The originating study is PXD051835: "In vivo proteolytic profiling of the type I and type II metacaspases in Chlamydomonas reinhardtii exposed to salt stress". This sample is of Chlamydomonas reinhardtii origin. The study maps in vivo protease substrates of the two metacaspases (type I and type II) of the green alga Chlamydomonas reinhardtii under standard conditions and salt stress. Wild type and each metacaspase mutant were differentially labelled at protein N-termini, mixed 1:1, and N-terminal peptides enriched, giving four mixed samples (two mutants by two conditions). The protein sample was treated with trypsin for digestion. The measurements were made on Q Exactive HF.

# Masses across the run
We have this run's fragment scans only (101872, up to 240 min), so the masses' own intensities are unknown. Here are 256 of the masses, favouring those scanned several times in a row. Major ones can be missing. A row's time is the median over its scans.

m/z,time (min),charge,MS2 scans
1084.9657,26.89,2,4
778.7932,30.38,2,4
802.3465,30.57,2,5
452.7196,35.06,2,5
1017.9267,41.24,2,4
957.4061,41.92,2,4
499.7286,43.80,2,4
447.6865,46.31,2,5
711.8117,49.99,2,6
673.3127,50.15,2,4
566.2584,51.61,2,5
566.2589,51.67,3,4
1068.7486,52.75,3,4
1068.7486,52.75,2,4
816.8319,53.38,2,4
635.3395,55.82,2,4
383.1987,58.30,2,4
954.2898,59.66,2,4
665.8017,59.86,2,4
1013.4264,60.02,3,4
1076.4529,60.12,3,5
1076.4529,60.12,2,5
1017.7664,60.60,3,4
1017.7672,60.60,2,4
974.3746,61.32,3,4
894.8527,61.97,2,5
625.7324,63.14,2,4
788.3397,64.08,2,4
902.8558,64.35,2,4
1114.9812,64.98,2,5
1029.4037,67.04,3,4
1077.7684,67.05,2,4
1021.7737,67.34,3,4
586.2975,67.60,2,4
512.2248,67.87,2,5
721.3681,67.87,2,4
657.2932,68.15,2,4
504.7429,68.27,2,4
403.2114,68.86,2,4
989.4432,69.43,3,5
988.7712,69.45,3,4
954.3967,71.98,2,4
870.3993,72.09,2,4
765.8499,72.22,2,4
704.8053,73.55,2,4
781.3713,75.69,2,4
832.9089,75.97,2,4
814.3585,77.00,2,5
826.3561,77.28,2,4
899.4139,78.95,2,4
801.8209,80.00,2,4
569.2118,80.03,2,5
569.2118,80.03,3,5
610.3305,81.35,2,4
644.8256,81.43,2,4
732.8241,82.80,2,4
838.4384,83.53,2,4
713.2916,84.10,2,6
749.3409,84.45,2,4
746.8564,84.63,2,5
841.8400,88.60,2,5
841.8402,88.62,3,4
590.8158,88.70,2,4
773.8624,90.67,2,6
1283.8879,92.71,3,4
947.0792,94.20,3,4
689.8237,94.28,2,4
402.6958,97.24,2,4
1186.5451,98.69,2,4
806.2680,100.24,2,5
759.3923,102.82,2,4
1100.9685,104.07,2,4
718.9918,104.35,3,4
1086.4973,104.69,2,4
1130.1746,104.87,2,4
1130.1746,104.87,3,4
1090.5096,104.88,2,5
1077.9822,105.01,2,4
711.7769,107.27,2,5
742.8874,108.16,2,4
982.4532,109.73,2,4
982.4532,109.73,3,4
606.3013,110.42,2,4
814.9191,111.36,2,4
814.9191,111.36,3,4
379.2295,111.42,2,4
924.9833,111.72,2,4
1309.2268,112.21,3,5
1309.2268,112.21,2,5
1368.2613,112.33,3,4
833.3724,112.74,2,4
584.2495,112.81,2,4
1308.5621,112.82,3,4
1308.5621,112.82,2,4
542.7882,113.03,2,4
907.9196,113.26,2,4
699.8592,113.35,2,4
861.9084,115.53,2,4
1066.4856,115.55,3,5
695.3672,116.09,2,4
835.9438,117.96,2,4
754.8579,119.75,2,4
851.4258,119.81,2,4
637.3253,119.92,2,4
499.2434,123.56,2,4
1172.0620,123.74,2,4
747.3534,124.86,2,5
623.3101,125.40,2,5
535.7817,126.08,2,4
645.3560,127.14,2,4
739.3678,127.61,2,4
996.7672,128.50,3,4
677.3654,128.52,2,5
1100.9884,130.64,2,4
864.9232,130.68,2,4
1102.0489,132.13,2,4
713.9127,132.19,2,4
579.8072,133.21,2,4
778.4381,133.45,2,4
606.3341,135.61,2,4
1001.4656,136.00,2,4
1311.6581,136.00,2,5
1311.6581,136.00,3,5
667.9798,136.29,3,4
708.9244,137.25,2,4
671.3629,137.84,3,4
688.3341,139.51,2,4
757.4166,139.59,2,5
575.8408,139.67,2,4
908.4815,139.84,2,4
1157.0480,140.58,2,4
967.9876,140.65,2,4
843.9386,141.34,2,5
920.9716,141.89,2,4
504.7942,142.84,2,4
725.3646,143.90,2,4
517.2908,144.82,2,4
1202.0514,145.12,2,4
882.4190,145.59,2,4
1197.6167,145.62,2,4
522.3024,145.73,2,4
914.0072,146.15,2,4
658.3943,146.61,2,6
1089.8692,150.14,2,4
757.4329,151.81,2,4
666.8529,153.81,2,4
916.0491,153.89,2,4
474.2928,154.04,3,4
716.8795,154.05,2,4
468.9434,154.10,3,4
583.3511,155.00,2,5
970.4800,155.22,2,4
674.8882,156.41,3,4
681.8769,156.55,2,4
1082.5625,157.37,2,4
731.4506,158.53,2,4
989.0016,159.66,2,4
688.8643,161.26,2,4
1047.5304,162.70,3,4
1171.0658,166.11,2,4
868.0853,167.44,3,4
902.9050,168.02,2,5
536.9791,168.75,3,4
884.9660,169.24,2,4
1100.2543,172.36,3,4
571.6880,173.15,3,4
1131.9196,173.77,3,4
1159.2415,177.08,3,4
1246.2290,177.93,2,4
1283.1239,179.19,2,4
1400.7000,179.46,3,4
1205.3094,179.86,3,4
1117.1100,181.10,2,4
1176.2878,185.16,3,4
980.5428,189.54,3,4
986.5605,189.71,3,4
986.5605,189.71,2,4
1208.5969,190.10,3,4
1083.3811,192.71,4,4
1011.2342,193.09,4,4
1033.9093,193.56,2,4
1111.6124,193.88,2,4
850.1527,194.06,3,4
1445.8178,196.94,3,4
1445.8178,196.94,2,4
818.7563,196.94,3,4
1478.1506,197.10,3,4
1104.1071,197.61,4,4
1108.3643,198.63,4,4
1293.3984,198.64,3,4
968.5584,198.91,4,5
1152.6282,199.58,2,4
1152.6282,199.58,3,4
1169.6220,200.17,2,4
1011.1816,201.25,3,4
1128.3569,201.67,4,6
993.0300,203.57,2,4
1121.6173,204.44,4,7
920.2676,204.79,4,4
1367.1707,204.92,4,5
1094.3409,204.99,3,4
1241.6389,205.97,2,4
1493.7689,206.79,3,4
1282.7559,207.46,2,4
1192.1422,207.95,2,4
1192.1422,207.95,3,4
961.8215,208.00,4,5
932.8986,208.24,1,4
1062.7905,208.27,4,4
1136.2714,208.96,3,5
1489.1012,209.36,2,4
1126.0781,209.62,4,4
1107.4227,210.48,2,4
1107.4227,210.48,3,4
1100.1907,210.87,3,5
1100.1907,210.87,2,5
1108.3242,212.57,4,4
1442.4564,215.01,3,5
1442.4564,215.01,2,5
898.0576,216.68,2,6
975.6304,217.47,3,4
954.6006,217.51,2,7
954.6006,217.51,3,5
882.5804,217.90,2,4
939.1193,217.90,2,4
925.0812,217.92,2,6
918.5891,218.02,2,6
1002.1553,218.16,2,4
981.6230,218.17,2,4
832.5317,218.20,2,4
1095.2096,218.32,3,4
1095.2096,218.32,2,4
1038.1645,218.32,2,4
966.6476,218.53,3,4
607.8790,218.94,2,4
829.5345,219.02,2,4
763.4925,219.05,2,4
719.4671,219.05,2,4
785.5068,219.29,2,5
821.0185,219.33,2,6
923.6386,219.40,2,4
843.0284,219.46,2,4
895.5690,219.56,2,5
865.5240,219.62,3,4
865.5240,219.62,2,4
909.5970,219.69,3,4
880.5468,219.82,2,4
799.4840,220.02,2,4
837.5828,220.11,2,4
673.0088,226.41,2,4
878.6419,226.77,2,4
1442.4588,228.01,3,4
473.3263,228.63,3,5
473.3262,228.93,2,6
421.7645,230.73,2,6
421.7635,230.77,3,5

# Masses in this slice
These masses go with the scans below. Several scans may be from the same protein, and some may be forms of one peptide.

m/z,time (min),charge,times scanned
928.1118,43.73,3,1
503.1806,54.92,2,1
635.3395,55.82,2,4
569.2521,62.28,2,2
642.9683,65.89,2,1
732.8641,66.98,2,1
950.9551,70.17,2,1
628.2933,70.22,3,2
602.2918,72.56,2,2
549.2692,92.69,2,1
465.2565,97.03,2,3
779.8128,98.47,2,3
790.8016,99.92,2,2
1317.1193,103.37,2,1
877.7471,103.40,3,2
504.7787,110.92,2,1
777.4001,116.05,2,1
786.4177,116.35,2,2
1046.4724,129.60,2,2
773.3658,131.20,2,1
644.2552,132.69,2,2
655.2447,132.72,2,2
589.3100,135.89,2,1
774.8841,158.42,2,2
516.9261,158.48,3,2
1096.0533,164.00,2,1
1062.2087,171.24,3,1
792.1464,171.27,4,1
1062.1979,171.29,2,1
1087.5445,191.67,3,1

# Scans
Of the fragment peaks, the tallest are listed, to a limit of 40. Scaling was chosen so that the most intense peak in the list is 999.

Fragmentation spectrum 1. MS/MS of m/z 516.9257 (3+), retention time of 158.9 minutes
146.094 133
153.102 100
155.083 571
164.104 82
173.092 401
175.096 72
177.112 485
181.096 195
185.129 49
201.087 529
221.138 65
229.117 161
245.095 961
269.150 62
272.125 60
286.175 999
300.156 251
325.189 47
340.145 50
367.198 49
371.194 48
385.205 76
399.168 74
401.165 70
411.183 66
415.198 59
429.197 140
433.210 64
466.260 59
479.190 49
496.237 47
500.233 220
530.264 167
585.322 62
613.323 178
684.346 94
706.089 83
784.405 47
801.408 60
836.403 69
Likeliest peptide: AEVEALATSFPM[+15.9949]PGL
Estimated probability: 99%
From: Serine hydroxymethyltransferase (CHLRE_09g411900v5, A8J4R9)
Fragment matches: {"y3": 286.175, "y4": 433.210, "y5": 530.264, "b2": 201.087, "b3": 300.156, "b4": 429.197, "b5": 500.233, "b6": 613.323, "b7": 684.346, "y4-H2O": 415.198, "y8-CH4SO": 801.408, "b4-H2O": 411.183, "a2": 173.092, "a6": 585.322, "int(AL)": 185.129, "int(EV)": 229.117, "int(PM[+15.9949])": 245.095, "int(EALA)": 385.205, "int(PM[+15.9949]PG)": 399.168}

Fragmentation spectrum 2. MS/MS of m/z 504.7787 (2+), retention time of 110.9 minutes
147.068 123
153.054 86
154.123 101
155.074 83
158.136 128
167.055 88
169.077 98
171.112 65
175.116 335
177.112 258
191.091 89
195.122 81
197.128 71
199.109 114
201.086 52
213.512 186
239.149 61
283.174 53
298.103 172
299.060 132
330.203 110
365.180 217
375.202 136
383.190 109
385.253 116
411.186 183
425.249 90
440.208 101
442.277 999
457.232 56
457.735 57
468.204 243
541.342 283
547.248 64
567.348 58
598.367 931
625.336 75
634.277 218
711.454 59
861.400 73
Likeliest peptide: [-17.0265]-QGELGVGPLR
Estimated probability: 90%
From: PPM-type phosphatase domain-containing protein (CHLRE_10g454450v5, A0A2K3DBF3)
Fragment matches: {"y1": 175.116, "y3": 385.253, "y4": 442.277, "y5": 541.342, "y6": 598.367, "y7": 711.454, "b3": 298.103, "b4": 411.186, "b5": 468.204, "y4-NH3": 425.249, "a4": 383.190, "int(LG)": 171.112}

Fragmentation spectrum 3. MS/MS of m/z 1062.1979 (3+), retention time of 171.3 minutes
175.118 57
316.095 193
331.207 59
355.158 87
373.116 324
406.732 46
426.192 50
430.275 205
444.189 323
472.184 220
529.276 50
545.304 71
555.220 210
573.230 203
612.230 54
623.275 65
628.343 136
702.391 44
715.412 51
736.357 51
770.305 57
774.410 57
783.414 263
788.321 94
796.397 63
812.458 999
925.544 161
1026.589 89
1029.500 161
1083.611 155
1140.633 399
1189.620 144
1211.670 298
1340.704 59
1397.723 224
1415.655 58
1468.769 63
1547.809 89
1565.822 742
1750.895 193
Likeliest peptide: QGM[+15.9949]GVTGGTPLGFNVGQPAGEAGGTLPGLDVGVR selected as M+2
Estimated probability: 60%
Next best: Q[+0.9840]GM[+15.9949]GVTGGTPLGFNVGQPAGEAGGTLPGLDVGVR selected as M+1, probability 35%
The extra dalton could be deamidation or an isotope peak.
From: peptidylprolyl isomerase (CHLRE_17g733250v5, A8JC71)
Fragment matches, taking the likeliest candidate: {"y1": 175.118, "y3": 331.207, "y4": 430.275, "y5": 545.304, "y7": 715.412, "y8": 812.458, "y8++": 406.732, "y9": 925.544, "y10": 1026.589, "y11": 1083.611, "y12": 1140.633, "y13": 1211.670, "y14": 1340.704, "y15": 1397.723, "y16": 1468.769, "y17": 1565.822, "y17++": 783.414, "y19": 1750.895, "y25++": 1189.620, "y17-H2O": 1547.809, "y17-H2O++": 774.410, "b3-NH3": 316.095, "b4-NH3": 373.116, "b5-NH3": 472.184, "b6-NH3": 573.230, "b9-NH3": 788.321, "b15-NH3": 1415.655, "int(PAGE)": 355.158, "int(PLGFN)": 529.276, "int(PLGFNV)": 628.343}

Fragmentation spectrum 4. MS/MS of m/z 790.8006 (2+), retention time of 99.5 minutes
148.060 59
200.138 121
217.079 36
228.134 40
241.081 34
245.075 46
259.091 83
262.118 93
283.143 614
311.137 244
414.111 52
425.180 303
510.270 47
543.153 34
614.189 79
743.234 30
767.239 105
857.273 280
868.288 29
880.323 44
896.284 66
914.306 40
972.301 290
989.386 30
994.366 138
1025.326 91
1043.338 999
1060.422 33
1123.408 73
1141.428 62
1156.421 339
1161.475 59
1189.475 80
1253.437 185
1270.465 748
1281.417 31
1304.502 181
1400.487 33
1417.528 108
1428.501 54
Likeliest peptide: YFNIADNEAEDEE plus a sodium ion in place of a proton (+21.982 Da), site not determined
Estimated probability: 90%
From: Large ribosomal subunit protein eL22 (CHLRE_07g357850v5, A8JI94)
Fragment matches: {"y1": 148.060, "y4": 543.153, "y5": 614.189, "y6": 743.234, "y7": 857.273, "y8": 972.301, "y9": 1043.338, "y10": 1156.421, "y11": 1270.465, "y12": 1417.528, "b2": 311.137, "b3": 425.180, "b10": 1189.475, "b11": 1304.502, "y2-H2O": 259.091, "y9-H2O": 1025.326, "y11-NH3": 1253.437, "a2": 283.143, "a10": 1161.475, "int(NI-CO)": 200.138, "int(DE-CO)": 217.079, "int(NI)": 228.134, "int(DE)": 245.075, "int(FN)": 262.118}

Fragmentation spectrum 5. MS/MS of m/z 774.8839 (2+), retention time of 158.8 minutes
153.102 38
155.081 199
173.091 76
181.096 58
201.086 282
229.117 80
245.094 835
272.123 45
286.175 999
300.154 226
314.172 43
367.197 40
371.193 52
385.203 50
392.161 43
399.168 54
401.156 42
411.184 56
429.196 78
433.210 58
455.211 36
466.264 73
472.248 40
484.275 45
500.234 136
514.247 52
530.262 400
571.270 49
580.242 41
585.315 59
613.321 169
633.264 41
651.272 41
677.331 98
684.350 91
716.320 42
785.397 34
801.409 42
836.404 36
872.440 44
Same neutral mass as scan 1, at another charge and at about the same time. The peaks in common include that scan's b3, b4, b5, b6, b7, y3, y4 and y5.
Likeliest peptide: AEVEALATSFPM[+15.9949]PGL
Estimated probability: 99%
From: Serine hydroxymethyltransferase (CHLRE_09g411900v5, A8J4R9)
Fragment matches: {"y3": 286.175, "y4": 433.210, "y5": 530.262, "y6": 677.331, "b2": 201.086, "b3": 300.154, "b4": 429.196, "b5": 500.234, "b6": 613.321, "b7": 684.350, "b8": 785.397, "b9": 872.440, "y5-CH4SO": 466.264, "y8-CH4SO": 801.409, "b4-H2O": 411.184, "a2": 173.091, "int(PG)": 155.081, "int(EV)": 229.117, "int(PM[+15.9949])": 245.094, "int(EAL)": 314.172, "int(FPM[+15.9949])": 392.161, "int(PM[+15.9949]PG)": 399.168}

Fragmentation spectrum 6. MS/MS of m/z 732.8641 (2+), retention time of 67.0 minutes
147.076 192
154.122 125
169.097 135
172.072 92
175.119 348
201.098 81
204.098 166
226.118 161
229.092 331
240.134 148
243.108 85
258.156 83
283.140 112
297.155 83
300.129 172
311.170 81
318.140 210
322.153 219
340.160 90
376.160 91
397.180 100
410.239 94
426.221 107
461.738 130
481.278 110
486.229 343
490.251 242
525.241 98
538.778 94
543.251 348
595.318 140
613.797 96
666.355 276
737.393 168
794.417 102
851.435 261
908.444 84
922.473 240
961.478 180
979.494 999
Likeliest peptide: APAAGLGGAAGGAGPAGGGGA
Estimated probability: 99%
From: RING-type E3 ubiquitin transferase (CHLRE_02g142286v5, A0A2K3E4D2)
Fragment matches: {"y2": 147.076, "y3": 204.098, "y5": 318.140, "y7": 486.229, "y8": 543.251, "b2": 169.097, "b3": 240.134, "b4": 311.170, "b6": 481.278, "b8": 595.318, "b9": 666.355, "b10": 737.393, "b11": 794.417, "b12": 851.435, "b13": 922.473, "b14": 979.494, "y4-H2O": 243.108, "b14-H2O": 961.478, "int(GGG)": 172.072, "int(AGP)": 226.118, "int(GGGG)": 229.092, "int(GAGP)": 283.140, "int(PAAG)": 297.155, "int(PAGGG)": 340.160, "int(PAGGGG)": 397.180, "int(PAAGL)": 410.239}

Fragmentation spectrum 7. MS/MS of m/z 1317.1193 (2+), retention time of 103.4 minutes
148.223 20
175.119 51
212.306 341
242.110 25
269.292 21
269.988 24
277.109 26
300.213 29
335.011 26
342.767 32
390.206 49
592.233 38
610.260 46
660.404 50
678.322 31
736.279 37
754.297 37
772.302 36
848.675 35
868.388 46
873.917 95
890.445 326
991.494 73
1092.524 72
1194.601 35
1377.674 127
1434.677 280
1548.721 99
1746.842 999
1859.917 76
Likeliest peptide: EQEGPSGSLPTNGPSTTTPFANATNR selected as M+2
Estimated probability: 90%
From: Uncharacterized protein (CHLRE_12g556250v5, A8IYS5)
Fragment matches: {"y1": 175.119, "y3": 390.206, "y8": 890.445, "y9": 991.494, "y10": 1092.524, "y13": 1377.674, "y14": 1434.677, "y15": 1548.721, "y17": 1746.842, "y17++": 873.917, "y18": 1859.917, "b8": 772.302, "b8-H2O": 754.297, "int(GPS)": 242.110}

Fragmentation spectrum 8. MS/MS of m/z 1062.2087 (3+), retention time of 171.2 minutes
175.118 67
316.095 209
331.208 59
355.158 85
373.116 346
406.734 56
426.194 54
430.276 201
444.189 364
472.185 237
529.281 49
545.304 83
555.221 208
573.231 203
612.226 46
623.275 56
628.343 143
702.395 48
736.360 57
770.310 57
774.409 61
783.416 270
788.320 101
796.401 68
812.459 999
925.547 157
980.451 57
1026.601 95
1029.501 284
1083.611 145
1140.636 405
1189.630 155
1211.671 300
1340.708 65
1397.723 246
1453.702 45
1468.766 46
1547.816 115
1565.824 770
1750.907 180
Likeliest peptide: QGM[+15.9949]GVTGGTPLGFNVGQPAGEAGGTLPGLDVGVR selected as M+2
Estimated probability: 80%
Next best: Q[+0.9840]GM[+15.9949]GVTGGTPLGFNVGQPAGEAGGTLPGLDVGVR selected as M+1, probability 5%
The extra dalton could be deamidation or an isotope peak.
From: peptidylprolyl isomerase (CHLRE_17g733250v5, A8JC71)
Fragment matches, taking the likeliest candidate: {"y1": 175.118, "y3": 331.208, "y4": 430.276, "y5": 545.304, "y8": 812.459, "y8++": 406.734, "y9": 925.547, "y10": 1026.601, "y11": 1083.611, "y12": 1140.636, "y13": 1211.671, "y14": 1340.708, "y15": 1397.723, "y16": 1468.766, "y17": 1565.824, "y17++": 783.416, "y19": 1750.907, "y25++": 1189.630, "y17-H2O": 1547.816, "y17-H2O++": 774.409, "b3-NH3": 316.095, "b4-NH3": 373.116, "b5-NH3": 472.185, "b6-NH3": 573.231, "b9-NH3": 788.320, "int(PAGE)": 355.158, "int(PAGEA)": 426.194, "int(PLGFNV)": 628.343}

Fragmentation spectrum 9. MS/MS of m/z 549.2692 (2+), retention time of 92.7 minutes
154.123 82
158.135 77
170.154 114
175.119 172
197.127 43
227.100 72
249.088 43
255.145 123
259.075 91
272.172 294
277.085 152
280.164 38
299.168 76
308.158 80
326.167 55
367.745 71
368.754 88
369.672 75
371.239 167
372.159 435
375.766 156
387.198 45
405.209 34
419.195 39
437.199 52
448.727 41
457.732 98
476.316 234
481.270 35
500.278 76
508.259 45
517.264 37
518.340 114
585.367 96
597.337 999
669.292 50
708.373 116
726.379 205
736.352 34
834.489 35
Likeliest peptide: [-17.0265]-QLM[+15.9949]EPEVPR
Estimated probability: 99%
From: Uncharacterized protein (CHLRE_03g146487v5, A8J2W2)
Fragment matches: {"y1": 175.119, "y2": 272.172, "y3": 371.239, "y4": 500.278, "y5": 597.337, "y5++": 299.168, "y6": 726.379, "b3": 372.159, "y2-NH3": 255.145, "y6-H2O": 708.373, "b3-CH4SO": 308.158, "b4-CH4SO": 437.199, "a2": 197.127, "int(EP)": 227.100, "int(M[+15.9949]E-CO)": 249.088, "int(M[+15.9949]E-H2O)": 259.075, "int(M[+15.9949]E)": 277.085}

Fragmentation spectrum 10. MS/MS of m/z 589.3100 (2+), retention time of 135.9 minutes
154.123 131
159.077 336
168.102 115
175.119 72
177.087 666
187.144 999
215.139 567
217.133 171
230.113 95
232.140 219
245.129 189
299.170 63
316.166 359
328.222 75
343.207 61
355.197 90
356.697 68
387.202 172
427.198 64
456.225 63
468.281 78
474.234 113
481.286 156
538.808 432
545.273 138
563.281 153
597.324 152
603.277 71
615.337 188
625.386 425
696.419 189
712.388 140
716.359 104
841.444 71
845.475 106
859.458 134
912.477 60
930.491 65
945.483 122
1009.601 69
Likeliest peptide: TLLSAEPFAASA
Estimated probability: 99%
From: Uncharacterized protein (CHLRE_12g513950v5, A8JHB2)
Fragment matches: {"y2": 177.087, "y6": 563.281, "b2": 215.139, "b3": 328.222, "b6": 615.337, "b7": 712.388, "b8": 859.458, "b9": 930.491, "y2-H2O": 159.077, "y3-H2O": 230.113, "y6-H2O": 545.273, "y10-H2O": 945.483, "b5-H2O": 468.281, "b6-H2O": 597.324, "b8-H2O": 841.444, "b9-H2O": 912.477, "a2": 187.144, "int(PF-CO)": 217.133, "int(PF)": 245.129, "int(PFA)": 316.166, "int(PFAA)": 387.202, "int(PFAAS)": 474.234}

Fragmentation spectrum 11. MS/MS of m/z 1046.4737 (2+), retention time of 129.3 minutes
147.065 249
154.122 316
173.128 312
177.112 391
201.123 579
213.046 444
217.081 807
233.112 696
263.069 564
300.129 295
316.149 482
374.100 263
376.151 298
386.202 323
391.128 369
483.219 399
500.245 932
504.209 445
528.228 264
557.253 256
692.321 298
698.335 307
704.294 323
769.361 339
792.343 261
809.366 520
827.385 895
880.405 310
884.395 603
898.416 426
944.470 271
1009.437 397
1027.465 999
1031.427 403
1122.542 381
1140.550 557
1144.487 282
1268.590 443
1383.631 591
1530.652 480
Likeliest peptide: SLGQNPTEAELQDM[+15.9949]ISEVD
Estimated probability: 99%
From: Calmodulin (P04352)
Fragment matches: {"y2": 233.112, "b2": 201.123, "b4": 386.202, "b5": 500.245, "b8": 827.385, "b9": 898.416, "b10": 1027.465, "b11": 1140.550, "b13": 1383.631, "b14": 1530.652, "b5-NH3": 483.219, "b8-H2O": 809.366, "b9-H2O": 880.405, "b11-H2O": 1122.542, "a2": 173.128, "int(SE)": 217.081, "int(DM[+15.9949])": 263.069, "int(GQN)": 300.129, "int(SEV)": 316.149, "int(DM[+15.9949]I)": 376.151, "int(QDM[+15.9949])": 391.128, "int(LQDM[+15.9949])": 504.209, "int(PTEAE)": 528.228}

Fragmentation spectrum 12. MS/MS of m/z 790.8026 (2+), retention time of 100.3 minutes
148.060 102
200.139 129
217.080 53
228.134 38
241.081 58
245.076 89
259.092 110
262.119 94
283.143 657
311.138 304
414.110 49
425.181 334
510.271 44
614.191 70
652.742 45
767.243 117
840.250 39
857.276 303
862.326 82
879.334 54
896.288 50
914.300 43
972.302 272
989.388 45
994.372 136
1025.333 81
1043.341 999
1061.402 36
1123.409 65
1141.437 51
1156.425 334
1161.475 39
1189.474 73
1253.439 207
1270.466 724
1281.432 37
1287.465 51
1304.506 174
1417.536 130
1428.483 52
Same precursor as scan 4. Shared peaks include that scan's y1, y5, y7, y8, y9, y10, y11 and y12.
Likeliest peptide: YFNIADNEAEDEE + a sodium ion in place of a proton (+21.982 Da) (site open)
Estimated probability: 90%
From: Large ribosomal subunit protein eL22 (CHLRE_07g357850v5, A8JI94)
Fragment matches: {"y1": 148.060, "y5": 614.191, "y7": 857.276, "y8": 972.302, "y9": 1043.341, "y10": 1156.425, "y11": 1270.466, "y12": 1417.536, "b2": 311.138, "b3": 425.181, "b10": 1189.474, "b11": 1304.506, "y2-H2O": 259.092, "y7-NH3": 840.250, "y9-H2O": 1025.333, "y11-NH3": 1253.439, "b11-NH3": 1287.465, "a2": 283.143, "a10": 1161.475, "int(NI-CO)": 200.139, "int(DE-CO)": 217.080, "int(NI)": 228.134, "int(DE)": 245.076, "int(FN)": 262.119}

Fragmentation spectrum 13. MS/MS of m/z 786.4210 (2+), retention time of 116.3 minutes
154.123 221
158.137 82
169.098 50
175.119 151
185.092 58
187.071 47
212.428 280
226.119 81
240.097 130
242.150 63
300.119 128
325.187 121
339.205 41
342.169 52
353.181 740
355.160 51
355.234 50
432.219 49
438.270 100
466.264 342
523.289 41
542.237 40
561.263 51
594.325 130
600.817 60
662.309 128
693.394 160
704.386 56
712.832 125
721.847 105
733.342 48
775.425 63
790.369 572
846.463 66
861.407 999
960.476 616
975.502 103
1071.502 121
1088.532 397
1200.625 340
Likeliest peptide: QQLLQVAGATEQER selected as M+1
Estimated probability: 90%
Next best: Q[+0.9840]QLLQVAGATEQER, probability 10%
The extra dalton could be deamidation or an isotope peak.
From: RING-type E3 ubiquitin transferase (CHLRE_02g142286v5, A0A2K3E4D2)
Fragment matches, taking the likeliest candidate: {"y1": 175.119, "y3": 432.219, "y4": 561.263, "y5": 662.309, "y6": 733.342, "y7": 790.369, "y8": 861.407, "y9": 960.476, "y10": 1088.532, "y10-NH3": 1071.502, "b2-NH3": 240.097, "b3-NH3": 353.181, "b4-NH3": 466.264, "b5-NH3": 594.325, "b6-NH3": 693.394, "int(QL)": 242.150, "int(QLL)": 355.234}

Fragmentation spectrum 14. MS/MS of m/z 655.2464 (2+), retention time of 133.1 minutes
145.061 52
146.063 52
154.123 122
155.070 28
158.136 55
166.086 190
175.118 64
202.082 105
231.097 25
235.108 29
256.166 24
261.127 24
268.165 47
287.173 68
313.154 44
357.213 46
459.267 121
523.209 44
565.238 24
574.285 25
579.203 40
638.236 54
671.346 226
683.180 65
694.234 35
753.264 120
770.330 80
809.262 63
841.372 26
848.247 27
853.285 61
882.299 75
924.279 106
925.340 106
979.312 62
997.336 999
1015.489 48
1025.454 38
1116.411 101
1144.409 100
Likeliest peptide: SGGLADDDEDFF with a sodium ion in place of a proton (+21.982 Da); the site is not settled
Estimated probability: 90%
From: Uncharacterized protein (CHLRE_10g452450v5, A0A2K3DB95)
Fragment matches: {"y1": 166.086, "y2": 313.154, "y7": 924.279, "b2": 145.061, "b3": 202.082, "b6": 523.209, "b7": 638.236, "b8": 753.264, "b9": 882.299, "b10": 997.336, "b11": 1144.409, "b10-H2O": 979.312, "a11": 1116.411}

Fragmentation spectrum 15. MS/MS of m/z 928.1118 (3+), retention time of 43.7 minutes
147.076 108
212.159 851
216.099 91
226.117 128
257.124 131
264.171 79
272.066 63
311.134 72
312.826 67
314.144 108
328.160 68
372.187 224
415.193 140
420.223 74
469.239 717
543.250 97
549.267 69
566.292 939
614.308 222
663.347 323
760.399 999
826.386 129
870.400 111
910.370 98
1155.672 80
Likeliest peptide: SQQAQAQQQAQAQQGQQGQPPPPPQQ
Estimated probability: 90%
From: Uncharacterized protein (CHLRE_17g729900v5, A0A2K3CQZ2)
Fragment matches: {"y1": 147.076, "y3": 372.187, "y4": 469.239, "y5": 566.292, "y6": 663.347, "y7": 760.399, "b2": 216.099, "b4": 415.193, "b5": 543.250, "b8": 870.400, "y2-H2O": 257.124, "y5-NH3": 549.267, "int(QP)": 226.117, "int(QQG)": 314.144, "int(QQA)": 328.160, "int(QPPP)": 420.223}

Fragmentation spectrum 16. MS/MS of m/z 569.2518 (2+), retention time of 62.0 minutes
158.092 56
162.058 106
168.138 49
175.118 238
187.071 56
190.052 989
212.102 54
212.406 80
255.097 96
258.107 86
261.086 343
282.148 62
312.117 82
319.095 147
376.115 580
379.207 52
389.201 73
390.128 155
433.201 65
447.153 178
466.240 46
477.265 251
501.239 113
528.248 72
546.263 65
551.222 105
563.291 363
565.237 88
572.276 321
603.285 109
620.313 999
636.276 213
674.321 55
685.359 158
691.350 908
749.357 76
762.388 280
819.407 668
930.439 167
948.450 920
Likeliest peptide: [+42.0106]-M[+15.9949]EGAAGPSGFR
Estimated probability: 99%
From: Flagellar associated protein (FAP213, A0ABF7PHG4)
Fragment matches: {"y1": 175.118, "y3": 379.207, "y4": 466.240, "y5": 563.291, "y5++": 282.148, "y6": 620.313, "y7": 691.350, "y8": 762.388, "y9": 819.407, "y10": 948.450, "b1": 190.052, "b2": 319.095, "b3": 376.115, "b4": 447.153, "y1-NH3": 158.092, "y5-NH3": 546.263, "y6-NH3": 603.285, "y7-NH3": 674.321, "y10-H2O": 930.439, "b2-CH4SO": 255.097, "b3-CH4SO": 312.117, "a1": 162.058, "int(EG)": 187.071, "int(EGA)": 258.107}

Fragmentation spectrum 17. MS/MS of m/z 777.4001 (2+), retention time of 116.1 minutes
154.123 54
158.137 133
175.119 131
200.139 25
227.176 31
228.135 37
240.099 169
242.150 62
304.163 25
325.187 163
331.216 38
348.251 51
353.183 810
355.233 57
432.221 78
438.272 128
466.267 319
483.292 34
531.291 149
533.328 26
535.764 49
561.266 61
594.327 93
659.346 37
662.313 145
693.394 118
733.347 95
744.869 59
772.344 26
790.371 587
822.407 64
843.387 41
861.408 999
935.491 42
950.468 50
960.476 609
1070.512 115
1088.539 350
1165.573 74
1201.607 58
Likeliest peptide: [-17.0265]-QQLLQVAGATEQER
Estimated probability: 99%
From: RING-type E3 ubiquitin transferase (CHLRE_02g142286v5, A0A2K3E4D2)
Fragment matches: {"y1": 175.119, "y2": 304.163, "y3": 432.221, "y4": 561.266, "y5": 662.313, "y6": 733.347, "y7": 790.371, "y8": 861.408, "y9": 960.476, "y10": 1088.539, "b2": 240.099, "b3": 353.183, "b4": 466.267, "b5": 594.327, "b6": 693.394, "y10-H2O++": 535.764, "a3": 325.187, "a4": 438.272, "int(QV-CO)": 200.139, "int(LL)": 227.176, "int(QV)": 228.135, "int(QL)": 242.150, "int(QLL)": 355.233, "int(QLLQ)": 483.292}

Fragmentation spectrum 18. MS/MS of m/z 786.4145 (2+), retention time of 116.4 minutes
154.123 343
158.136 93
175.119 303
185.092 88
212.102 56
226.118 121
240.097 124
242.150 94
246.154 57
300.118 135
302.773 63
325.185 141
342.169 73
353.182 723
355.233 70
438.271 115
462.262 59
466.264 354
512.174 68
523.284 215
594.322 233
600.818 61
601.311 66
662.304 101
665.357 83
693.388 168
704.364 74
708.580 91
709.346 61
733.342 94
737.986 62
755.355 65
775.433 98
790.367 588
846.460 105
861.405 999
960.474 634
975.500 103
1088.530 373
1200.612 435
Likeliest peptide: QQLLQVAGATEQER selected as M+1
Estimated probability: 95%
Next best: Q[+0.9840]QLLQVAGATEQER, probability 5%
The extra dalton could be deamidation or an isotope peak.
From: RING-type E3 ubiquitin transferase (CHLRE_02g142286v5, A0A2K3E4D2)
Fragment matches, taking the likeliest candidate: {"y1": 175.119, "y5": 662.304, "y6": 733.342, "y7": 790.367, "y8": 861.405, "y9": 960.474, "y10": 1088.530, "y11++": 601.311, "b2-NH3": 240.097, "b3-NH3": 353.182, "b4-NH3": 466.264, "b5-NH3": 594.322, "b6-NH3": 693.388, "int(QL)": 242.150, "int(QLL)": 355.233}

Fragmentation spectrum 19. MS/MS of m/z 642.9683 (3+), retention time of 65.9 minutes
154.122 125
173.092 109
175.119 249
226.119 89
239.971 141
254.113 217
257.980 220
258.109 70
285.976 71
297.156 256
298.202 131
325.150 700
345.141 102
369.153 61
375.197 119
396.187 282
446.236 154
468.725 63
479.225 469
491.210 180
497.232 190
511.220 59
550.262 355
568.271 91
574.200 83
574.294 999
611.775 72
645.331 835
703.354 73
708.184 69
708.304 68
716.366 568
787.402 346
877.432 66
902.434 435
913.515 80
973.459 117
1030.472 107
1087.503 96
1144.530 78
Likeliest peptide: [-17.0265]-QAAAATAAGSGGGADAAAGAAAER
Estimated probability: 99%
From: 3-oxo-5-alpha-steroid 4-dehydrogenase C-terminal domain-containing protein (CHLRE_14g627950v5, A0A2K3CYJ0)
Fragment matches: {"y1": 175.119, "y3": 375.197, "y4": 446.236, "y6": 574.294, "y7": 645.331, "y8": 716.366, "y9": 787.402, "y10": 902.434, "y11": 973.459, "y12": 1030.472, "y13": 1087.503, "y14": 1144.530, "b3": 254.113, "b4": 325.150, "b5": 396.187, "b6": 497.232, "b7": 568.271, "b6-H2O": 479.225, "b7-H2O": 550.262, "a3": 226.119, "a4": 297.156, "int(AT)": 173.092, "int(ADA)": 258.109}

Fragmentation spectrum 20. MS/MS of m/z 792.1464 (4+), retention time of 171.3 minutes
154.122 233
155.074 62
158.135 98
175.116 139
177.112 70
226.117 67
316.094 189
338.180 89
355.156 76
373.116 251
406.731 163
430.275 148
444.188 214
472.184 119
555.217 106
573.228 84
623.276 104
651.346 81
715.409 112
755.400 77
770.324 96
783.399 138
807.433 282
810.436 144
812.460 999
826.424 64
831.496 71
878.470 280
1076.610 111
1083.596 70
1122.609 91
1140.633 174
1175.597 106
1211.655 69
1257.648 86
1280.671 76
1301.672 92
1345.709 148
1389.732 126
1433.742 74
Likeliest peptide: [-17.0265]-QGM[+15.9949]GVTGGTPLGFNVGQPAGEAGGTLPGLDVGVR
Estimated probability: 90%
From: peptidylprolyl isomerase (CHLRE_17g733250v5, A8JC71)
Fragment matches: {"y1": 175.116, "y4": 430.275, "y7": 715.409, "y8": 812.460, "y8++": 406.731, "y11": 1083.596, "y12": 1140.633, "y13": 1211.655, "y17++": 783.399, "b3": 316.094, "b4": 373.116, "b5": 472.184, "b6": 573.228, "y12-H2O": 1122.609, "b6-H2O": 555.217, "b8-CH4SO": 623.276, "a5": 444.188, "int(QP)": 226.117}

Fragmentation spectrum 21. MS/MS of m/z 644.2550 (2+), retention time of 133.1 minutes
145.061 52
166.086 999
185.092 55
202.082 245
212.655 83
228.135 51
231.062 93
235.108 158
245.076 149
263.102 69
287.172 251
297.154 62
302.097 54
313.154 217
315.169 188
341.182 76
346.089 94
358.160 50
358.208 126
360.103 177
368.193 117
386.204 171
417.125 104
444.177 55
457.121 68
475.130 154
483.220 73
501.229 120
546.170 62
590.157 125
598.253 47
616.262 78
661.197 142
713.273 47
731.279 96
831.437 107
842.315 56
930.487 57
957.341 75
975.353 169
Relative to scan 14, this peptide measures about 21.98 Da lighter. Recurring here: scan 14's b2, b3, y1 and y2. Shifted by that mass: that scan's b6 to 501.229, b7 to 616.262, b8 to 731.279, b10 to 975.353.
Likeliest peptide: SGGLADDDEDFF
Estimated probability: 99%
From: Uncharacterized protein (CHLRE_10g452450v5, A0A2K3DB95)
Fragment matches: {"y1": 166.086, "y2": 313.154, "b2": 145.061, "b3": 202.082, "b4": 315.169, "b5": 386.204, "b6": 501.229, "b7": 616.262, "b8": 731.279, "b10": 975.353, "b4-H2O": 297.154, "b5-H2O": 368.193, "b6-H2O": 483.220, "b7-H2O": 598.253, "b8-H2O": 713.273, "b9-H2O": 842.315, "b10-H2O": 957.341, "a4": 287.172, "a5": 358.208, "int(GGL)": 228.135, "int(DD)": 231.062, "int(DF-CO)": 235.108, "int(DE)": 245.076, "int(DF)": 263.102, "int(ADD)": 302.097, "int(DDD)": 346.089, "int(DDE)": 360.103, "int(ADDD)": 417.125, "int(DDDE)": 475.130}

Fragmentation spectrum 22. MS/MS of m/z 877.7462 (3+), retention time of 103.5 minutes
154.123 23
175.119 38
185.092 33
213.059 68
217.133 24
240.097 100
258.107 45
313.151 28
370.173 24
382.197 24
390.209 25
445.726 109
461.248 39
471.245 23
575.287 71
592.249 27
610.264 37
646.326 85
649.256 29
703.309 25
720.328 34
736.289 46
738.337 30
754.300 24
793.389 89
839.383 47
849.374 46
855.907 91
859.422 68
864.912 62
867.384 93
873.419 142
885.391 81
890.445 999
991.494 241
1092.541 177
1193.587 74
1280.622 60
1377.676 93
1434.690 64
Likeliest peptide: EQEGPSGSLPTNGPSTTTPFANATNR
Estimated probability: 99%
From: Uncharacterized protein (CHLRE_12g556250v5, A8IYS5)
Fragment matches: {"y1": 175.119, "y3": 390.209, "y4": 461.248, "y5": 575.287, "y6": 646.326, "y7": 793.389, "y8": 890.445, "y8++": 445.726, "y9": 991.494, "y10": 1092.541, "y11": 1193.587, "y12": 1280.622, "y13": 1377.676, "y14": 1434.690, "b2": 258.107, "b9": 885.391, "y8-NH3": 873.419, "y17-H2O++": 864.912, "b2-H2O": 240.097, "b8-H2O": 754.300, "b9-H2O": 867.384, "int(PS)": 185.092, "int(PTN)": 313.151, "int(PTNG)": 370.173}

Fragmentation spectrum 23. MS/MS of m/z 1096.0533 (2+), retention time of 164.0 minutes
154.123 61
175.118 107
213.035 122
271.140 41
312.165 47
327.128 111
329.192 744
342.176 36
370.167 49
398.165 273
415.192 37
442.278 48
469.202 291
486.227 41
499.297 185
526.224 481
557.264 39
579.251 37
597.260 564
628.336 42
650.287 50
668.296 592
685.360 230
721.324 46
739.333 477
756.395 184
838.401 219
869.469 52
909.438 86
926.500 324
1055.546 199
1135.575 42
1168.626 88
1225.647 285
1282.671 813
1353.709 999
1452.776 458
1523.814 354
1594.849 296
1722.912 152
Likeliest peptide: [-17.0265]-QASGAAGAAAVAGGLEGLAGEGLPGR
Estimated probability: 99%
From: Uncharacterized protein (CHLRE_02g109900v5, A0A2K3E2U2)
Fragment matches: {"y1": 175.118, "y3": 329.192, "y4": 442.278, "y5": 499.297, "y6": 628.336, "y7": 685.360, "y8": 756.395, "y10": 926.500, "y11": 1055.546, "y12": 1168.626, "y13": 1225.647, "y14": 1282.671, "y15": 1353.709, "y16": 1452.776, "y17": 1523.814, "y18": 1594.849, "y20": 1722.912, "b4": 327.128, "b5": 398.165, "b6": 469.202, "b7": 526.224, "b8": 597.260, "b9": 668.296, "b10": 739.333, "b11": 838.401, "b12": 909.438, "y3-NH3": 312.165, "b8-H2O": 579.251, "b9-H2O": 650.287, "b10-H2O": 721.324, "int(AAGA)": 271.140}

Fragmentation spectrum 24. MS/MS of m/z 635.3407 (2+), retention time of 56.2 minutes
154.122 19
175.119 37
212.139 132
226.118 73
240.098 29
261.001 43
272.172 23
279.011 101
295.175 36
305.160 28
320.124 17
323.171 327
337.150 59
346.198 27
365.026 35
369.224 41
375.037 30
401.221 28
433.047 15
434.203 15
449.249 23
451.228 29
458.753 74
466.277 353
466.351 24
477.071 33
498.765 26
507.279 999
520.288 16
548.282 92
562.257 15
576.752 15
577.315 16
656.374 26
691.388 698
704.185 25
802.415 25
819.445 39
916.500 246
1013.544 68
Likeliest peptide: QQPPQPQPPPR
Estimated probability: 99%
From: RRM domain-containing protein (CHLRE_10g462250v5, A0A2K3DBZ4)
Fragment matches: {"y1": 175.119, "y2": 272.172, "y3": 369.224, "y4": 466.277, "y6": 691.388, "y6++": 346.198, "y7": 819.445, "y8": 916.500, "y8++": 458.753, "y9": 1013.544, "y9++": 507.279, "b4": 451.228, "y4-NH3": 449.249, "y7-NH3": 802.415, "y9-NH3++": 498.765, "b2-NH3": 240.098, "b3-NH3": 337.150, "b4-NH3": 434.203, "b5-NH3": 562.257, "int(QP)": 226.118, "int(QPP)": 323.171, "int(PPQPQ)": 548.282}

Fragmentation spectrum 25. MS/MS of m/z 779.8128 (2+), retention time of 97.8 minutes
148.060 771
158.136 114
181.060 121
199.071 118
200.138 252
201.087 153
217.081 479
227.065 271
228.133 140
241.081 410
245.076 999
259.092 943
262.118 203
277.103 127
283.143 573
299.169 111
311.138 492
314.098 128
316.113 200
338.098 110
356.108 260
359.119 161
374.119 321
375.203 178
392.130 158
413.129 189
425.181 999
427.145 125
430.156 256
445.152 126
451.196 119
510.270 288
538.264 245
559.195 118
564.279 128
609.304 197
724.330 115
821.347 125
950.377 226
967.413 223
Relative to scan 4, the neutral mass is about 21.98 Da lighter. Recurring here: scan 4's b2, b3 and y1.
Likeliest peptide: YFNIADNEAEDEE
Estimated probability: 99%
From: Large ribosomal subunit protein eL22 (CHLRE_07g357850v5, A8JI94)
Fragment matches: {"y1": 148.060, "y2": 277.103, "y3": 392.130, "b2": 311.138, "b3": 425.181, "b4": 538.264, "b5": 609.304, "b6": 724.330, "b8": 967.413, "y2-H2O": 259.092, "y3-H2O": 374.119, "b7-NH3": 821.347, "a2": 283.143, "a4": 510.270, "int(NI-CO)": 200.138, "int(EA)": 201.087, "int(ED-CO)": 217.081, "int(ED-H2O)": 227.065, "int(NI)": 228.133, "int(ED)": 245.076, "int(FN)": 262.118, "int(NIA)": 299.169, "int(AED)": 316.113, "int(DNE)": 359.119, "int(FNI)": 375.203, "int(ADNE)": 430.156}

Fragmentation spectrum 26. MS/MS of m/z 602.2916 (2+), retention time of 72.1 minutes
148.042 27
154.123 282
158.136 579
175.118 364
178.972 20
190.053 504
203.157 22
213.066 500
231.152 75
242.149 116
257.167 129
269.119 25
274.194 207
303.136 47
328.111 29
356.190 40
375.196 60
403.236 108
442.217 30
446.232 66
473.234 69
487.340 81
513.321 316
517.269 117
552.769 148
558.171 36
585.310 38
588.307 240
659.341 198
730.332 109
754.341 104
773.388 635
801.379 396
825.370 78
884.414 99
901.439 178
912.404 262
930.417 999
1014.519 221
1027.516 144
Likeliest peptide: [+42.0106]-M[+15.9949]LQNAAAAAER
Estimated probability: 99%
From: Glycosyltransferase (CHLRE_07g332500v5, A0A2K3DK17)
Fragment matches: {"y1": 175.118, "y3": 375.196, "y4": 446.232, "y5": 517.269, "y6": 588.307, "y7": 659.341, "y8": 773.388, "y9": 901.439, "y10": 1014.519, "b1": 190.053, "b2": 303.136, "y9-NH3": 884.414, "y9-H2O++": 442.217, "int(LQN)": 356.190}

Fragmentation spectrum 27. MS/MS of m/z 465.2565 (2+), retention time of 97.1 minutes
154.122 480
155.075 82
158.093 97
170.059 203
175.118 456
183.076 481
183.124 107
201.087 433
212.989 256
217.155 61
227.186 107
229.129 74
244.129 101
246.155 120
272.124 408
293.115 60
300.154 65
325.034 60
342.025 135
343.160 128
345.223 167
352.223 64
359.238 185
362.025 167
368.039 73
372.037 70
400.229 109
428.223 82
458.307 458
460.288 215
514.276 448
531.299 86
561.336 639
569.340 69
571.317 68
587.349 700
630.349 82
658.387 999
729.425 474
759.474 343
Likeliest peptide: Q[+0.9840]AAAELAVR
Estimated probability: 60%
Next best: GVDAEVLAR, probability 35%
The fragments do not clearly separate these candidates.
From: Sfi1 spindle body domain-containing protein (CHLRE_04g215800v5, A0A2K3DTQ9), if the peptide is right
Fragment matches, taking the likeliest candidate: {"y1": 175.118, "y3": 345.223, "y4": 458.307, "y5": 587.349, "y6": 658.387, "y7": 729.425, "b2": 201.087, "b3": 272.124, "b4": 343.160, "y1-NH3": 158.093, "y5-H2O": 569.340, "b2-H2O": 183.076, "a3": 244.129}

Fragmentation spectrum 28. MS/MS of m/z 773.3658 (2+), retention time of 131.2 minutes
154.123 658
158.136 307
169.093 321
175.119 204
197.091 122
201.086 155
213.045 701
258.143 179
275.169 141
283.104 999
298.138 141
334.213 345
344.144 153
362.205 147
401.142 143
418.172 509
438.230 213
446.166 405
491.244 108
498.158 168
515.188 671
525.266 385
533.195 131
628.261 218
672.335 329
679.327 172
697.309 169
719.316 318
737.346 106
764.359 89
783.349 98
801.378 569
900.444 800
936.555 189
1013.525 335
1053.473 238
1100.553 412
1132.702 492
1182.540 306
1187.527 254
Likeliest peptide: [-17.0265]-QGNYSIVEFSYQK
Estimated probability: 99%
From: Coatomer subunit alpha (CHLRE_13g565850v5, A0A2K3CZA0)
Fragment matches: {"y2": 275.169, "y3": 438.230, "y4": 525.266, "y5": 672.335, "y6": 801.378, "y7": 900.444, "y8": 1013.525, "y9": 1100.553, "b3": 283.104, "b4": 446.166, "b5": 533.195, "y2-NH3": 258.143, "b5-H2O": 515.188, "b6-H2O": 628.261, "a4": 418.172, "precursor-H2O++": 764.359}

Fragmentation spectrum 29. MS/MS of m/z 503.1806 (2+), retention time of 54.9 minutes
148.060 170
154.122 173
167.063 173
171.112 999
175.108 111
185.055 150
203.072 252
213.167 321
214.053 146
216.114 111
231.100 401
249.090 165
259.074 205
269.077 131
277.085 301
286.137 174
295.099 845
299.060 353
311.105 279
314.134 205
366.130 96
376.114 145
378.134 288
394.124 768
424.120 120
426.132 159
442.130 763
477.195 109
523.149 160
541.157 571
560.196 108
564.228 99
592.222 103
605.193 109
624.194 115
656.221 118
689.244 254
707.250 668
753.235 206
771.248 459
Likeliest peptide: GLDDYM[+15.9949]M[+15.9949]E
Estimated probability: 99%
From: RRM domain-containing protein (CHLRE_10g462250v5, A0A2K3DBZ4)
Fragment matches: {"y1": 148.060, "y3": 442.130, "y4": 605.193, "b2": 171.112, "b3": 286.137, "b5": 564.228, "y2-H2O": 277.085, "y3-CH4SO": 378.134, "y3-H2O": 424.120, "y5-CH4SO": 656.221, "y6-CH4SO": 771.248, "int(DDY)": 394.124, "int(DYM[+15.9949])": 426.132, "int(DDYM[+15.9949])": 541.157}

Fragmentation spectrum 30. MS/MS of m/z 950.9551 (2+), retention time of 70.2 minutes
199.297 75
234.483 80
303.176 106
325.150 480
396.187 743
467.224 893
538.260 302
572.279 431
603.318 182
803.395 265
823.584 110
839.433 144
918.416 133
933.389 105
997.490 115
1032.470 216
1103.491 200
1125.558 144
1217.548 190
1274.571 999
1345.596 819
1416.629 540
Likeliest peptide: QAAAAAAAGNANDAEASAAGAR selected as M+1
Estimated probability: 85%
Next best: another sequence or form, probability 15%
From: Uncharacterized protein (CHLRE_12g532650v5, A0A2K3D4Y1)
Fragment matches: {"y3": 303.176, "y7": 603.318, "y9": 803.395, "y10": 918.416, "y11": 1032.470, "y12": 1103.491, "y13": 1217.548, "y14": 1274.571, "y15": 1345.596, "y16": 1416.629, "b4-NH3": 325.150, "b5-NH3": 396.187, "b6-NH3": 467.224, "b7-NH3": 538.260}

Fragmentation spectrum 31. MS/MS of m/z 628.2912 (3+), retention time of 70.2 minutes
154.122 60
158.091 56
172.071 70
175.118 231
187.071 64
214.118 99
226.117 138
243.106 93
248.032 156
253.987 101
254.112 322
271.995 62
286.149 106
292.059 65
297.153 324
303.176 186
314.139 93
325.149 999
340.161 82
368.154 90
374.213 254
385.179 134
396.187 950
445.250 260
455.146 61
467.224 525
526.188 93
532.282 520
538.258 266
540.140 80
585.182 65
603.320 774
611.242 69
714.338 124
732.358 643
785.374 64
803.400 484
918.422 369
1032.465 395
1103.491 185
Likeliest peptide: [-17.0265]-QAAAAAAAGNANDAEASAAGAR
Estimated probability: 99%
From: Uncharacterized protein (CHLRE_12g532650v5, A0A2K3D4Y1)
Fragment matches: {"y1": 175.118, "y3": 303.176, "y4": 374.213, "y5": 445.250, "y6": 532.282, "y7": 603.320, "y8": 732.358, "y9": 803.400, "y10": 918.422, "y11": 1032.465, "y12": 1103.491, "b3": 254.112, "b4": 325.149, "b5": 396.187, "b6": 467.224, "b7": 538.258, "y1-NH3": 158.091, "y3-NH3": 286.149, "a3": 226.117, "a4": 297.153, "int(GN)": 172.071, "int(DA)": 187.071, "int(AAA)": 214.118, "int(AGN)": 243.106}

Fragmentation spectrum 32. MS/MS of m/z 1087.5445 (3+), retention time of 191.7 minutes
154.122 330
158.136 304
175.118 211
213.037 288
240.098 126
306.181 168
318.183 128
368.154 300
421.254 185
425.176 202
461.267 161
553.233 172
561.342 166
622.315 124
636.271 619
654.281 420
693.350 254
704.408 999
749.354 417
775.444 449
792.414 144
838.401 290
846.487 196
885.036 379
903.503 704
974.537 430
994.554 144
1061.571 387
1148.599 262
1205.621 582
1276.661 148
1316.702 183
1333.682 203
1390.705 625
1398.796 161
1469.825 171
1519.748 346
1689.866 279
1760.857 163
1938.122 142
Likeliest peptide: [-17.0265]-QQQGQTLASVTDLFAGLEGGAGSSAGAAPSVFVR
Estimated probability: 99%
From: RING-type E3 ubiquitin transferase (CHLRE_02g142286v5, A0A2K3E4D2)
Fragment matches: {"y1": 175.118, "y3": 421.254, "y6": 704.408, "y7": 775.444, "y8": 846.487, "y9": 903.503, "y10": 974.537, "y11": 1061.571, "y12": 1148.599, "y13": 1205.621, "y14": 1276.661, "y15": 1333.682, "y16": 1390.705, "y17": 1519.748, "y19": 1689.866, "b2": 240.098, "b3": 368.154, "b4": 425.176, "b5": 553.233, "b6": 654.281, "b8": 838.401, "b6-H2O": 636.271, "b7-H2O": 749.354}

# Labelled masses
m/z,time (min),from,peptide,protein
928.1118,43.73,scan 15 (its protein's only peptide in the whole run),SQQAQAQQQAQAQQGQQGQPPPPPQQ,Uncharacterized protein (A0A2K3CQZ2) (rests on one peptide)
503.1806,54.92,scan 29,GLDDYM[+15.9949]M[+15.9949]E,RRM domain-containing protein (A0A2K3DBZ4)
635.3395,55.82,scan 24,QQPPQPQPPPR,RRM domain-containing protein (A0A2K3DBZ4)
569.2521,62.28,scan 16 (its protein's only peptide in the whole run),[+42.0106]-M[+15.9949]EGAAGPSGFR,FAP213 (rests on one peptide)
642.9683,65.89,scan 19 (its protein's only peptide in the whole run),[-17.0265]-QAAAATAAGSGGGADAAAGAAAER,3-oxo-5-alpha-steroid 4-dehydrogenase C-terminal domain-containing protein (A0A2K3CYJ0) (rests on one peptide)
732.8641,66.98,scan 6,APAAGLGGAAGGAGPAGGGGA,RING-type E3 ubiquitin transferase (A0A2K3E4D2)
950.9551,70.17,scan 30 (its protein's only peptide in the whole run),QAAAAAAAGNANDAEASAAGAR selected as M+1,Uncharacterized protein (A0A2K3D4Y1) (rests on one peptide)
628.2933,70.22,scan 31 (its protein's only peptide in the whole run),[-17.0265]-QAAAAAAAGNANDAEASAAGAR,Uncharacterized protein (A0A2K3D4Y1) (rests on one peptide)
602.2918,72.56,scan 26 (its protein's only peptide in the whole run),[+42.0106]-M[+15.9949]LQNAAAAAER,Glycosyltransferase (A0A2K3DK17) (rests on one peptide)
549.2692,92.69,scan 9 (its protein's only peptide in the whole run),[-17.0265]-QLM[+15.9949]EPEVPR,Uncharacterized protein (A8J2W2) (rests on one peptide)
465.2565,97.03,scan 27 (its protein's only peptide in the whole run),Q[+0.9840]AAAELAVR (uncertain),"Sfi1 spindle body domain-containing protein (A0A2K3DTQ9), if the peptide is right (rests on one peptide)"
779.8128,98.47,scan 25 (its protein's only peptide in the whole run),YFNIADNEAEDEE,Large ribosomal subunit protein eL22 (A8JI94) (rests on one peptide)
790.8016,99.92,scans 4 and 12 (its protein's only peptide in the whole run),"YFNIADNEAEDEE plus a sodium ion in place of a proton (+21.982 Da), site not determined",Large ribosomal subunit protein eL22 (A8JI94) (rests on one peptide)
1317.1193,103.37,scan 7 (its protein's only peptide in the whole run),EQEGPSGSLPTNGPSTTTPFANATNR selected as M+2,Uncharacterized protein (A8IYS5) (rests on one peptide)
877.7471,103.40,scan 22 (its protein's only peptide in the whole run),EQEGPSGSLPTNGPSTTTPFANATNR,Uncharacterized protein (A8IYS5) (rests on one peptide)
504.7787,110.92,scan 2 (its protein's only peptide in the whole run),[-17.0265]-QGELGVGPLR,PPM-type phosphatase domain-containing protein (A0A2K3DBF3) (rests on one peptide)
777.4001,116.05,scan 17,[-17.0265]-QQLLQVAGATEQER,RING-type E3 ubiquitin transferase (A0A2K3E4D2)
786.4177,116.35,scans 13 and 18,QQLLQVAGATEQER selected as M+1,RING-type E3 ubiquitin transferase (A0A2K3E4D2)
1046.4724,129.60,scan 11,SLGQNPTEAELQDM[+15.9949]ISEVD,Calmodulin (P04352)
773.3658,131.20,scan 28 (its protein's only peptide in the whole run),[-17.0265]-QGNYSIVEFSYQK,Coatomer subunit alpha (A0A2K3CZA0) (rests on one peptide)
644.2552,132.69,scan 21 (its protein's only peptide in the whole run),SGGLADDDEDFF,Uncharacterized protein (A0A2K3DB95) (rests on one peptide)
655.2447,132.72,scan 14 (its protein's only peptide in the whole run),"SGGLADDDEDFF, carrying a sodium ion in place of a proton (+21.982 Da) at an undetermined site",Uncharacterized protein (A0A2K3DB95) (rests on one peptide)
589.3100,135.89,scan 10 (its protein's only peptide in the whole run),TLLSAEPFAASA,Uncharacterized protein (A8JHB2) (rests on one peptide)
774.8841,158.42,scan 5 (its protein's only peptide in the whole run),AEVEALATSFPM[+15.9949]PGL,Serine hydroxymethyltransferase (A8J4R9) (rests on one peptide)
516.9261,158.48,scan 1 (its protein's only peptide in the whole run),AEVEALATSFPM[+15.9949]PGL,Serine hydroxymethyltransferase (A8J4R9) (rests on one peptide)
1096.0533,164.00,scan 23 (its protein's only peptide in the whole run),[-17.0265]-QASGAAGAAAVAGGLEGLAGEGLPGR,Uncharacterized protein (A0A2K3E2U2) (rests on one peptide)
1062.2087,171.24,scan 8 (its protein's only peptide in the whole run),QGM[+15.9949]GVTGGTPLGFNVGQPAGEAGGTLPGLDVGVR selected as M+2 (uncertain),peptidylprolyl isomerase (A8JC71) (rests on one peptide)
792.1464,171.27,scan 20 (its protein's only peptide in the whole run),[-17.0265]-QGM[+15.9949]GVTGGTPLGFNVGQPAGEAGGTLPGLDVGVR,peptidylprolyl isomerase (A8JC71) (rests on one peptide)
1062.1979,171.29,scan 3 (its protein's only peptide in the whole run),QGM[+15.9949]GVTGGTPLGFNVGQPAGEAGGTLPGLDVGVR selected as M+2 (uncertain),peptidylprolyl isomerase (A8JC71) (rests on one peptide)
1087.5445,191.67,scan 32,[-17.0265]-QQQGQTLASVTDLFAGLEGGAGSSAGAAPSVFVR,RING-type E3 ubiquitin transferase (A0A2K3E4D2)

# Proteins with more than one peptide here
- Scans 6, 13, 17, 18 and 32: 3 peptides of RING-type E3 ubiquitin transferase (CHLRE_02g142286v5, A0A2K3E4D2). These scans cover residues 323-356, 722-735 and 1009-1029 of its 1029 residues.
- Scans 24 and 29: 2 peptides of RRM domain-containing protein (CHLRE_10g462250v5, A0A2K3DBZ4). These scans cover residues 122-132 and 330-337 of its 337 residues.